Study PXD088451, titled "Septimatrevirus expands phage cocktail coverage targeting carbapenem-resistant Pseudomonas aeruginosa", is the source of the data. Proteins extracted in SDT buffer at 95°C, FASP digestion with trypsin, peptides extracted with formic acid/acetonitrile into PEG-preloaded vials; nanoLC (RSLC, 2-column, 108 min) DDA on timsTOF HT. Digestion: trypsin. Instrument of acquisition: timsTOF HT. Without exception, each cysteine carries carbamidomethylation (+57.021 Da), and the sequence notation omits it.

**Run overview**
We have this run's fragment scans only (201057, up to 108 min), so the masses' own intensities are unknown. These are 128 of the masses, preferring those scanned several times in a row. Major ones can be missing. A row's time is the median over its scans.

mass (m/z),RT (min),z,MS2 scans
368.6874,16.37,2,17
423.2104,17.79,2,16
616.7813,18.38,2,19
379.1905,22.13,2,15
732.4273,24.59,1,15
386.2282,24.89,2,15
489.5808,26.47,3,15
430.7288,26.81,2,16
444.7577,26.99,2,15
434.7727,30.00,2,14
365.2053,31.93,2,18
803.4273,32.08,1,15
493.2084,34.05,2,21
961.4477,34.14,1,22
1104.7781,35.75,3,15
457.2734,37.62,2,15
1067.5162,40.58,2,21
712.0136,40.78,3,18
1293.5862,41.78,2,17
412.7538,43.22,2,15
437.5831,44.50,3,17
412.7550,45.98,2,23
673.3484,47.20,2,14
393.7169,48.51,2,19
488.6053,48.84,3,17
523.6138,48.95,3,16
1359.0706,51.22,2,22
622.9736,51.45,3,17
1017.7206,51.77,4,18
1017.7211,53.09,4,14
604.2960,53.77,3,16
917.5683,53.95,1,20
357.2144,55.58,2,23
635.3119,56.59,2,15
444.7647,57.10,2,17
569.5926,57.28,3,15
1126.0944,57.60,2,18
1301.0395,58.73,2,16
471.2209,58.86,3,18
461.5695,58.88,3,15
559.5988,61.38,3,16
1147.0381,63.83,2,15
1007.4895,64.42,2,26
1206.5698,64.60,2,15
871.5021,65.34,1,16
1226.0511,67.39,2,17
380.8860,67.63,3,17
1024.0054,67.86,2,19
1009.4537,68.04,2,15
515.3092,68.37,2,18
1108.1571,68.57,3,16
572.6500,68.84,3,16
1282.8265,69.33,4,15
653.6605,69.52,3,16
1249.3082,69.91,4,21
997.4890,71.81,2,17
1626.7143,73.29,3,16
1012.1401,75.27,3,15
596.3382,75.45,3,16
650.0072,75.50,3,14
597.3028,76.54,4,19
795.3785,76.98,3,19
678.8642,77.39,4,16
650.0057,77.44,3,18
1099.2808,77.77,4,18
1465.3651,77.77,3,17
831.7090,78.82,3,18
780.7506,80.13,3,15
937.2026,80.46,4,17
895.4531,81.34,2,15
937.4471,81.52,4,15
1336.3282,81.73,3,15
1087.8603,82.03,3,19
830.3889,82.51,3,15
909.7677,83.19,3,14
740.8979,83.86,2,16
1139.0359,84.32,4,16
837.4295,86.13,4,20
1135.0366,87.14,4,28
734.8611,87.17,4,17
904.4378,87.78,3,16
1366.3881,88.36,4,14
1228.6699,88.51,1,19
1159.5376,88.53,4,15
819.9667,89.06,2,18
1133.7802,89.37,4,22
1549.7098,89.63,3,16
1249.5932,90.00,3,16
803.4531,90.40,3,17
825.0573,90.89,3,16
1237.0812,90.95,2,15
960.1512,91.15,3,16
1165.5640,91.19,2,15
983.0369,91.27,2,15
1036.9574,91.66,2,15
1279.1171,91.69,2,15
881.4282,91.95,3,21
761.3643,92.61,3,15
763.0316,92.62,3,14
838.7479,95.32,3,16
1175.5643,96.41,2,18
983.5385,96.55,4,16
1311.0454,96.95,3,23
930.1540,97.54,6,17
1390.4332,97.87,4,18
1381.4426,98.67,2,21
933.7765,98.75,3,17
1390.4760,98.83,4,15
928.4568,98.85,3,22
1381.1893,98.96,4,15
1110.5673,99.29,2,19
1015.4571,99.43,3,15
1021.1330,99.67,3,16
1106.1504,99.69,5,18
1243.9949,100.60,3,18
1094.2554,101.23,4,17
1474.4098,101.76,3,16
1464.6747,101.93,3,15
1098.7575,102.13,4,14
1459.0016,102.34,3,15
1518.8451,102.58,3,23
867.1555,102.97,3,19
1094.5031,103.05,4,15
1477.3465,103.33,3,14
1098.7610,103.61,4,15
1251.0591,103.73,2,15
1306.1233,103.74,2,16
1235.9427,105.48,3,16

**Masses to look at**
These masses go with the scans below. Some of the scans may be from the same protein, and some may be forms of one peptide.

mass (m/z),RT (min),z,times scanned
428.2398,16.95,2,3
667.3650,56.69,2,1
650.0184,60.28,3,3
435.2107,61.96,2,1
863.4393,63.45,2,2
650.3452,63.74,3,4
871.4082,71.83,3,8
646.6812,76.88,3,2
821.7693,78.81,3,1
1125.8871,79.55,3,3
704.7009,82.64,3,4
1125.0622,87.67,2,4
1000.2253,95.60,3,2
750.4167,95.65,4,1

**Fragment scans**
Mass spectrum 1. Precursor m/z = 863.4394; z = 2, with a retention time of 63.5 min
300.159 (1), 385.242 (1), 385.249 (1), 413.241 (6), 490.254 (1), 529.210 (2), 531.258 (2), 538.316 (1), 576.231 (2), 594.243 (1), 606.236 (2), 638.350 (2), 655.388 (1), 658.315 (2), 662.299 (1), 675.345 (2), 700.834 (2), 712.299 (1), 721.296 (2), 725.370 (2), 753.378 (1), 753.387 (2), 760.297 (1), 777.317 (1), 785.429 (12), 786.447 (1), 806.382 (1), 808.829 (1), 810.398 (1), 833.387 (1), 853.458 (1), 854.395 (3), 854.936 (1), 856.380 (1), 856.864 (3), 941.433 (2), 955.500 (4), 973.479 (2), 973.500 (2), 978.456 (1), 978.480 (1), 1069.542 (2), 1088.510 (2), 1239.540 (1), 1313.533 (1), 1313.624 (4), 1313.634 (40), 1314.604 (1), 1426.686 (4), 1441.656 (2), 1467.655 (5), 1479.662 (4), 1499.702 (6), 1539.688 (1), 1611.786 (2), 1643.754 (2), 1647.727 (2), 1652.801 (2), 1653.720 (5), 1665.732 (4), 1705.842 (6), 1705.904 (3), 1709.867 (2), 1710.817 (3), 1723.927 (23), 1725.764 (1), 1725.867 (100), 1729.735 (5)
Matched peaks: a(4) 385.242 | b(4) 413.241 | b(7) 638.350 | b(8) 753.378 | y(7) 785.429 | b(9) 810.398 | parent-NH3²⁺ 854.936 | b(10) 941.433 | y(9) 973.479 | y(10) 1088.510 | y(13) 1313.624 | y(15) 1499.702
Ranked matches:
  LLGEPGADGMPQLNASR [0.90]

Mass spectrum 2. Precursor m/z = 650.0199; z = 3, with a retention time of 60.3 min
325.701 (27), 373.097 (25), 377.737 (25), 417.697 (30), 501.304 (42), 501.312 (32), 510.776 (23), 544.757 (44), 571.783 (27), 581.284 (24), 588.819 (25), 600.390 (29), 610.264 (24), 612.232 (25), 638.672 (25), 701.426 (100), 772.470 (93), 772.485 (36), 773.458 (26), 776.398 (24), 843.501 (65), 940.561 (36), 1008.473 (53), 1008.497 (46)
Matched peaks: y(7)-H2O²⁺ 377.737 | y(4) 501.312 | b(12)-NH3²⁺ 544.757 | y(5) 600.390 | y(6) 701.426 | y(7) 772.470 | y(8) 843.501 | y(9) 940.561 | b(11) 1008.497
Ranked matches:
  GSNGLLHGTGNPAATVNLVR [0.90]

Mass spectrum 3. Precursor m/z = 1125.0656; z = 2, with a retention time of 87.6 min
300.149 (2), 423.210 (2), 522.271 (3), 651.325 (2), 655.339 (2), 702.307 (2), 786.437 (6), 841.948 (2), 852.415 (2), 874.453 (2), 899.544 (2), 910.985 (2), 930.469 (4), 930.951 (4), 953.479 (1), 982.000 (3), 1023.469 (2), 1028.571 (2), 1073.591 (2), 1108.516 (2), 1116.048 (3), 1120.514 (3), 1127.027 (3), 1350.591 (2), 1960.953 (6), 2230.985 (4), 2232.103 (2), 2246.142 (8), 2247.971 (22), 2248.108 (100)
Matched peaks: y(4) 522.271 | b(6)-H2O 655.339 | b(7) 786.437 | y(18)²⁺ 930.469 | b(9) 1028.571 | parent-H2O²⁺ 1116.048 | y(13) 1350.591
Ranked matches:
  FLEPSVLLEGGAEADAQAFER [0.90]

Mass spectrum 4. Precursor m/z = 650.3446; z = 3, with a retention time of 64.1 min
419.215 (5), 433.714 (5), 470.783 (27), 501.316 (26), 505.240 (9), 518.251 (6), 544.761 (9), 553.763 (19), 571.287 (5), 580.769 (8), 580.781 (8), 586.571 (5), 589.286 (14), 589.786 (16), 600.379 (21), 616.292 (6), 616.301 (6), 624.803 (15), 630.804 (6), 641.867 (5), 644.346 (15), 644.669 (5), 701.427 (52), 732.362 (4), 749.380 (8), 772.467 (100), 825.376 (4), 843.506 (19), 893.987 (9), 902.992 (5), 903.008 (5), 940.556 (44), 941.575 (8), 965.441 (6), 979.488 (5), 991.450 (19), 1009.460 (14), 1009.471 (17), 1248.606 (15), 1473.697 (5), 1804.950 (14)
Matched peaks: y(9)²⁺ 470.783 | y(4) 501.316 | b(11)²⁺ 505.240 | b(12)-H2O²⁺ 544.761 | b(12)²⁺ 553.763 | b(13)-NH3²⁺ 580.769 | b(13)²⁺ 589.286 | b(13)²⁺ iso1 589.786 | y(5) 600.379 | b(14)-NH3²⁺ 616.292 | b(14)²⁺ 624.803 | parent-H2O³⁺ 644.346 | parent-NH3³⁺ 644.669 | y(6) 701.427 | y(7) 772.467 | y(8) 843.506 | y(18)-H2O²⁺ 893.987 | y(18)²⁺ 902.992 | y(9) 940.556 | b(11)-H2O 991.450 | b(11) 1009.471 | b(14) 1248.606 | y(18) 1804.950
Ranked matches:
  GSN(+0.98)GLLHGTGNPAATVNLVR [0.50]
  GSNGLLHGTGN(+0.98)PAATVNLVR [0.40]
Too few site-determining ions to place the modification firmly.

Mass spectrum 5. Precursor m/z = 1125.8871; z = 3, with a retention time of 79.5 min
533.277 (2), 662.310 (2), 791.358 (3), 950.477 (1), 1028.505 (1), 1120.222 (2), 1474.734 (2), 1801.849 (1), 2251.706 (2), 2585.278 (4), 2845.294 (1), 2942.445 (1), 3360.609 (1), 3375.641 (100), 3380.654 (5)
Matched peaks: b(6) 662.310 | b(7) 791.358 | y(8) 950.477 | y(13) 1474.734 | y(23) 2585.278 | y(26) 2942.445 | parent 3375.641
Ranked matches:
  YQAAIDEPINASYHVQTPELNAPYIAEMAR [0.30]
  YQAAVEEPINASYHVQTPELNAPYIAEMAR [0.30]
The evidence is split between these peptides.

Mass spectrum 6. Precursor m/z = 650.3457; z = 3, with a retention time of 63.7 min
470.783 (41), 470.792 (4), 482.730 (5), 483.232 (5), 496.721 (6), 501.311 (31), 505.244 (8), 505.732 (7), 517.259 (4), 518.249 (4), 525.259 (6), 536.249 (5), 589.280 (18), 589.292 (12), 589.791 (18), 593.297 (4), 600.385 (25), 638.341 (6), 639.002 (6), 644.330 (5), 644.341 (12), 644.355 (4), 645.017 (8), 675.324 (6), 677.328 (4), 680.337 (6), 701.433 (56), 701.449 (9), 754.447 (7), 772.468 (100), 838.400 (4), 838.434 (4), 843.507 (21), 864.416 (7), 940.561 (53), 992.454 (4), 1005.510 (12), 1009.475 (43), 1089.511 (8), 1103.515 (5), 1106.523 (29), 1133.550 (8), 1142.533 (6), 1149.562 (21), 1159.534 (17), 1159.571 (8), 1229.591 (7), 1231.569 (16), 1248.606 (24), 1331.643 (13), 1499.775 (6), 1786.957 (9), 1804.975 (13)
Relative to scan 2, this peptide measures about 0.98 Da heavier. Shared peaks include scan 2's y(4), y(5), y(6), y(7), y(8) and y(9). Shifted by that mass: that scan's b(11) to 1009.475.
Matched peaks: y(9)²⁺ 470.783 | b(11)-NH3²⁺ 496.721 | y(4) 501.311 | b(11)²⁺ 505.244 | b(13)²⁺ 589.280 | y(5) 600.385 | parent-H2O³⁺ 644.341 | b(15)²⁺ 675.324 | b(7) 680.337 | y(6) 701.433 | y(7) 772.468 | b(9) 838.400 | b(18)²⁺ 838.434 | y(8) 843.507 | y(9) 940.561 | b(11)-NH3 992.454 | b(11) 1009.475 | b(12)-NH3 1089.511 | b(12) 1106.523 | b(14)-NH3 1231.569 | b(14) 1248.606 | b(15)-H2O 1331.643 | y(18)-H2O 1786.957 | y(18) 1804.975
Ranked matches:
  GSN(+0.98)GLLHGTGNPAATVNLVR [0.90]

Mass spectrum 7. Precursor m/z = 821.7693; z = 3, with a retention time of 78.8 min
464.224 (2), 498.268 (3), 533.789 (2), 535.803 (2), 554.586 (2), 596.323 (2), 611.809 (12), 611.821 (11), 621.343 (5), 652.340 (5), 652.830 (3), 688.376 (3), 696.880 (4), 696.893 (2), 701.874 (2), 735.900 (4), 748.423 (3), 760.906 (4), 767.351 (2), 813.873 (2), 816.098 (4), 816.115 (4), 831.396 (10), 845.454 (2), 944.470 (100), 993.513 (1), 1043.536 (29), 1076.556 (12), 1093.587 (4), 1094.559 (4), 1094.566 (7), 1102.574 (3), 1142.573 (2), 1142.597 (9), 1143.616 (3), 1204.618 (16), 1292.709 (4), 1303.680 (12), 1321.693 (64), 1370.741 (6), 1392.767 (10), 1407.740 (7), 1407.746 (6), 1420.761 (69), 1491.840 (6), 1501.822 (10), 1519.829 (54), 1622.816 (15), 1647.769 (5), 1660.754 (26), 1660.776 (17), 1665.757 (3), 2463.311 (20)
Matched peaks: y(9)-NH3²⁺ 464.224 | b(10)²⁺ 611.809 | y(12)²⁺ 621.343 | b(11)-H2O²⁺ 652.340 | b(11)-NH3²⁺ 652.830 | b(12)-H2O²⁺ 701.874 | y(14)²⁺ 735.900 | b(6) 767.351 | parent-NH3³⁺ 816.098 | y(9) 944.470 | b(8) 993.513 | y(10) 1043.536 | b(9)-H2O 1076.556 | b(9) 1094.566 | y(11) 1142.597 | b(10)-H2O 1204.618 | b(11)-H2O 1303.680 | b(11) 1321.693 | a(12) 1392.767 | b(12) 1420.761 | a(13) 1491.840 | b(13)-H2O 1501.822 | b(13) 1519.829
Ranked matches:
  YRQDGFLLTQVVVPEQSIEGGK [0.90]

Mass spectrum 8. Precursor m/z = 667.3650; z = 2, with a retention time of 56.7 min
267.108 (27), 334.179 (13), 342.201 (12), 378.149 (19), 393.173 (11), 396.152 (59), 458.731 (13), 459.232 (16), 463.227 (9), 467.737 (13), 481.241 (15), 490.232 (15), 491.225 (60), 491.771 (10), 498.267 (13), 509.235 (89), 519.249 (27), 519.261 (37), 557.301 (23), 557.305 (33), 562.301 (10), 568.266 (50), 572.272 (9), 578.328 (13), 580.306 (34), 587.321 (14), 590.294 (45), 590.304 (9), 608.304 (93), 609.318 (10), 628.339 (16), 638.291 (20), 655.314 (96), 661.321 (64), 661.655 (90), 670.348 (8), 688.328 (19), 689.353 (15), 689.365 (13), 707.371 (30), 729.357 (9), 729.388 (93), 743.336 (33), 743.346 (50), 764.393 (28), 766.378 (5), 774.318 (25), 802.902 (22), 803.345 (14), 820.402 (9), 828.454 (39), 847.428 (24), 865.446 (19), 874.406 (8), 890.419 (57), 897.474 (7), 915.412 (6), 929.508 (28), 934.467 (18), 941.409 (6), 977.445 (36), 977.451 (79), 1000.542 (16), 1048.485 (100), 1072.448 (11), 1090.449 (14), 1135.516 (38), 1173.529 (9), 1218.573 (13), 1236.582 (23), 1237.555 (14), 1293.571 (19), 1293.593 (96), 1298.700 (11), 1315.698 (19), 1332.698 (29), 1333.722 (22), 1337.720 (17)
Matched peaks: b(3) 334.179 | y(10)-H2O²⁺ 491.771 | y(5) 557.305 | b(6)-H2O 587.321 | y(6) 628.339 | y(7) 729.388 | y(8) 828.454 | y(9) 929.508 | y(10) 1000.542
Ranked matches:
  LGYATVTAPIDGR [0.90]
Looks chimeric with: EHELVVGTSASFSHWEGK/3 at m/z 667.32, with b(2) 267.108 | b(3) 396.152 | b(4) 509.235 | b(5) 608.304 | b(6) 707.371 | y(6) 743.346 | b(7) 764.393 | b(8) 865.446 | y(7) 890.419 | y(8) 977.445 | y(9) 1048.485 | y(10) 1135.516 | y(12) 1293.593

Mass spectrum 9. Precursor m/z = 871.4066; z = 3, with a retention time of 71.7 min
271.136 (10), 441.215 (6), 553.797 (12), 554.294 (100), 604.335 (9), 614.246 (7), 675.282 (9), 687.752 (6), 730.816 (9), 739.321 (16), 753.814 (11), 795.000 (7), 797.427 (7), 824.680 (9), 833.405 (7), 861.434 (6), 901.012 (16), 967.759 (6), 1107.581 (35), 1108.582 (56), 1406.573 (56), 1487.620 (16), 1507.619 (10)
Matched peaks: no ion series assigned
Ranked matches: unknown

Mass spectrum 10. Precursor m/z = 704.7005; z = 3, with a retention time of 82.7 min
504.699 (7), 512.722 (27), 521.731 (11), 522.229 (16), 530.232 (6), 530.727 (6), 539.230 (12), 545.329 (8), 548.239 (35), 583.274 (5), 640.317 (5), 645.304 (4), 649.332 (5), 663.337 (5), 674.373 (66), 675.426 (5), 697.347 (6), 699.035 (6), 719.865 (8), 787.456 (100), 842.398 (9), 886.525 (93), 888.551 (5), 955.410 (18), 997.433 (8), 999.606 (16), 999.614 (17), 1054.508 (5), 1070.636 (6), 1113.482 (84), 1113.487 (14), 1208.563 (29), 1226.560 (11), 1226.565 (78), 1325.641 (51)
Matched peaks: b(10)-H2O²⁺ 512.722 | b(10)²⁺ 521.731 | y(5) 545.329 | b(11)-H2O²⁺ 548.239 | y(6) 674.373 | b(14)²⁺ 719.865 | y(7) 787.456 | y(8) 886.525 | b(9) 955.410 | y(9) 999.606 | y(10) 1070.636 | b(11) 1113.482 | b(12)-H2O 1208.563 | b(12) 1226.565 | b(13) 1325.641
Ranked matches:
  DGSTIHDTQSALVLEDLIGK [0.90]

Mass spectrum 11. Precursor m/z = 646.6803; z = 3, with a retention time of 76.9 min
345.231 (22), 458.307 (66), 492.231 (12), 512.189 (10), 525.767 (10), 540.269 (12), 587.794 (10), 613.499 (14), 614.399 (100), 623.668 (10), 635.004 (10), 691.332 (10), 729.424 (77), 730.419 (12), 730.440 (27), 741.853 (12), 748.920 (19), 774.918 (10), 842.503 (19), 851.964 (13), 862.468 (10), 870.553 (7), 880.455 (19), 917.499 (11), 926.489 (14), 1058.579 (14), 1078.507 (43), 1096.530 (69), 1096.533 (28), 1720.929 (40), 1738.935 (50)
Matched peaks: y(4) 458.307 | y(6) 614.399 | b(13)²⁺ 691.332 | y(7) 729.424 | y(14)²⁺ 748.920 | y(8) 842.503 | b(8) 880.455 | y(10) 1058.579 | b(10)-H2O 1078.507 | b(10) 1096.530 | y(16)-H2O 1720.929 | y(16) 1738.935
Ranked matches:
  AQEISHTLSEIDGVLVAR [0.90]

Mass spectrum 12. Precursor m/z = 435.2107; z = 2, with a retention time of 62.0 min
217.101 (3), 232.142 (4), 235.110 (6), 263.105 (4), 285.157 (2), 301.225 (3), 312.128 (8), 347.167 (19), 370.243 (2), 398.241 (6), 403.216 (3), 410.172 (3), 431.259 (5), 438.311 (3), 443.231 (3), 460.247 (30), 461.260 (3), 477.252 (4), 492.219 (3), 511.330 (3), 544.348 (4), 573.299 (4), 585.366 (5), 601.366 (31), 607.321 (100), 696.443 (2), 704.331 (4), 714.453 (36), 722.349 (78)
Matched peaks: y(2) 232.142 | a(2) 235.110 | b(2) 263.105 | y(3) 347.167 | b(3) 410.172 | y(4)-NH3 443.231 | y(4) 460.247 | y(5) 607.321 | y(6)-H2O 704.331 | y(6) 722.349
Ranked matches:
  FDFLDGR [0.99]

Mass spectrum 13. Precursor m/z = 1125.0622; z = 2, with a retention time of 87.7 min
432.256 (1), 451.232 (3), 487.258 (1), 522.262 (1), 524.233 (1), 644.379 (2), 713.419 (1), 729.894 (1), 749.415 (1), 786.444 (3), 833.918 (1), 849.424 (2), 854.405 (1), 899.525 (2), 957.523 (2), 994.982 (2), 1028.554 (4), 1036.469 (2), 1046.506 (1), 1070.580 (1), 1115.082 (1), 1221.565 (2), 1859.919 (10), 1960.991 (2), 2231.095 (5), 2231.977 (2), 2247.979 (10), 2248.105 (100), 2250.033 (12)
Same precursor as scan 3 and at about the same time. Shared peaks include scan 3's b(7), b(9) and y(4).
Matched peaks: y(3) 451.232 | b(4) 487.258 | y(4) 522.262 | b(7) 786.444 | b(8) 899.525 | y(19)²⁺ 994.982 | b(9) 1028.554 | y(9) 1036.469 | y(12) 1221.565 | y(18) 1859.919
Ranked matches:
  FLEPSVLLEGGAEADAQAFER [0.90]

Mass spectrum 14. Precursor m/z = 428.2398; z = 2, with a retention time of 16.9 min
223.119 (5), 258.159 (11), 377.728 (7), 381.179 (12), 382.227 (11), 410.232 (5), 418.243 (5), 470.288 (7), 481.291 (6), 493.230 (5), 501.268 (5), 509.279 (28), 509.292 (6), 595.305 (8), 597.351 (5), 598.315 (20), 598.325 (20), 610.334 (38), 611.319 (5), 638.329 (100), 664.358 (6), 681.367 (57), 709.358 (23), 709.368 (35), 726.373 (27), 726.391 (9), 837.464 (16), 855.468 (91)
Matched peaks: b(2) 258.159 | int PPGE 381.179 | y(5) 501.268 | b(5) 509.279 | y(6) 598.315 | b(6) 638.329 | a(7) 681.367 | b(7) 709.358 | parent 855.468
Ranked matches:
  TRPPGEAK [0.85]

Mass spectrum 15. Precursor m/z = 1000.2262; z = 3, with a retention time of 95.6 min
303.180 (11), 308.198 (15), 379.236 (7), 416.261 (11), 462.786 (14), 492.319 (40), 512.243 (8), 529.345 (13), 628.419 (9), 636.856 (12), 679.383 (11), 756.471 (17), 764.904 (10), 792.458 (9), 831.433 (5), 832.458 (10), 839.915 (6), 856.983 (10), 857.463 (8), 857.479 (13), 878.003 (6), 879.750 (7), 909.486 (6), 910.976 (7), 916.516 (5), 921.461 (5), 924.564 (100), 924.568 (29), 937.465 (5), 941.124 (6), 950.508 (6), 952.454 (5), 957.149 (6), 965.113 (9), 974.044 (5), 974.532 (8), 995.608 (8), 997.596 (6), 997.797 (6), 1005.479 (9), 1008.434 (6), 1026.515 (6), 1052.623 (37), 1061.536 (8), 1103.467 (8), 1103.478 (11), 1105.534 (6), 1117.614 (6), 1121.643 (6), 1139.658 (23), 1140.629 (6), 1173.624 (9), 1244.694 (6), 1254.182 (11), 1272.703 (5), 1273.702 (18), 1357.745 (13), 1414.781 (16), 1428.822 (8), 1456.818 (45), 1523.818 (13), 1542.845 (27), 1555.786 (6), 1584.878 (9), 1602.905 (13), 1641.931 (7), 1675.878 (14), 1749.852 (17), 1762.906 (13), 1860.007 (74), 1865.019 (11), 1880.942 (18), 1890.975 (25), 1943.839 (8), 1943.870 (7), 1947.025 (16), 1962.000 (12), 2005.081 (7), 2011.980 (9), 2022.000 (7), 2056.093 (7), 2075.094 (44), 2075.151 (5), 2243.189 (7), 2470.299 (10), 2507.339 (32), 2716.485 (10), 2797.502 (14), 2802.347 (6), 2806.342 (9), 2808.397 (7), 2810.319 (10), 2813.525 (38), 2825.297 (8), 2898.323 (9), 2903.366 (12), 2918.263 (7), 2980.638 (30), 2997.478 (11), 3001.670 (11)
Matched peaks: y(2) 303.180 | int LPP 308.198 | b(4) 379.236 | y(3) 416.261 | y(8)²⁺ 462.786 | b(5) 492.319 | y(4) 529.345 | y(5) 628.419 | y(6) 756.471 | b(9) 832.458 | y(16)²⁺ 878.003 | y(8) 924.564 | y(9) 995.608 | y(10) 1052.623 | y(11)-H2O 1121.643 | y(11) 1139.658 | y(24)²⁺ 1254.182 | b(14) 1357.745 | y(13) 1414.781 | a(15) 1428.822 | b(15) 1456.818 | y(14) 1542.845 | b(16) 1584.878 | b(18) 1860.007 | b(19) 1947.025 | b(21) 2075.094 | b(23) 2243.189 | b(25) 2470.299 | y(24) 2507.339 | y(27)-NH3 2797.502
Ranked matches:
  ALPPLPGDAGQVQLVQQFSGAPAQVLLQR [0.99]

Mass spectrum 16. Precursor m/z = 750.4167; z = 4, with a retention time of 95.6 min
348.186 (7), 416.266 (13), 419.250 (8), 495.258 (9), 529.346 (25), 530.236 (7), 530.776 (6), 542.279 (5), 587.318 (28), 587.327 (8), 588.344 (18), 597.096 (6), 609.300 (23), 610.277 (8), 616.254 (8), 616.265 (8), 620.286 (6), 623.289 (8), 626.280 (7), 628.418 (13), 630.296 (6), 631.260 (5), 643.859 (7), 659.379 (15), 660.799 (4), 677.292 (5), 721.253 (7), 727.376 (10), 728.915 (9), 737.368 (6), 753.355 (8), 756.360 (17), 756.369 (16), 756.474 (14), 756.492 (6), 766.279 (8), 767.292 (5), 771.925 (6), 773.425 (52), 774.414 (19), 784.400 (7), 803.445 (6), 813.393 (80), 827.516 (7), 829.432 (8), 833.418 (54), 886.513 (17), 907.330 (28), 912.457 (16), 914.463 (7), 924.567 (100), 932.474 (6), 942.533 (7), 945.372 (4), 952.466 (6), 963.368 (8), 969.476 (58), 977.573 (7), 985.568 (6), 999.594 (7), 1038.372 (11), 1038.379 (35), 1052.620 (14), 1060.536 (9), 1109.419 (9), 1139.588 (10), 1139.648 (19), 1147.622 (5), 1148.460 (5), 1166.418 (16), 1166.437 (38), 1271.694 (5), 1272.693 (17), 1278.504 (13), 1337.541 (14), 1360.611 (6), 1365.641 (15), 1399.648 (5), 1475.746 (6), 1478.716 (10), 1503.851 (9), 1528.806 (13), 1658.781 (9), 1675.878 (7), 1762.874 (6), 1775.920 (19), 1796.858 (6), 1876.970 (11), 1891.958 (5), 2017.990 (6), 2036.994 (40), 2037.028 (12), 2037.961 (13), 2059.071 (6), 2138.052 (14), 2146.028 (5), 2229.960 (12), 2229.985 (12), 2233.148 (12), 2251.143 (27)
The same neutral mass as scan 15, in a different charge state and at about the same time. The peaks in common include scan 15's y(3), y(4), y(5), y(6), y(8), y(10) and y(11).
Matched peaks: y(3) 416.266 | y(4) 529.346 | y(5) 628.418 | y(12)²⁺ 643.859 | y(6) 756.474 | y(14)²⁺ 771.925 | y(7) 827.516 | y(8) 924.567 | y(10) 1052.620 | y(11) 1139.648
Ranked matches:
  ALPPLPGDAGQVQLVQQFSGAPAQVLLQR [0.90]

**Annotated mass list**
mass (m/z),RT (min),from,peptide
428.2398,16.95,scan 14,TRPPGEAK
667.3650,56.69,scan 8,LGYATVTAPIDGR
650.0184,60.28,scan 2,GSNGLLHGTGNPAATVNLVR
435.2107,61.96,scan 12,FDFLDGR
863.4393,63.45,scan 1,LLGEPGADGMPQLNASR
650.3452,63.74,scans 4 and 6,GSN(+0.98)GLLHGTGNPAATVNLVR
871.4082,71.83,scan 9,not assigned
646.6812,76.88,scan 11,AQEISHTLSEIDGVLVAR
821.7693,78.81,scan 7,YRQDGFLLTQVVVPEQSIEGGK
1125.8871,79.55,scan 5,YQAAIDEPINASYHVQTPELNAPYIAEMAR (only a guess)
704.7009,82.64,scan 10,DGSTIHDTQSALVLEDLIGK
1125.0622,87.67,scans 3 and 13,FLEPSVLLEGGAEADAQAFER
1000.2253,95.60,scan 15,ALPPLPGDAGQVQLVQQFSGAPAQVLLQR
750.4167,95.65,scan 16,ALPPLPGDAGQVQLVQQFSGAPAQVLLQR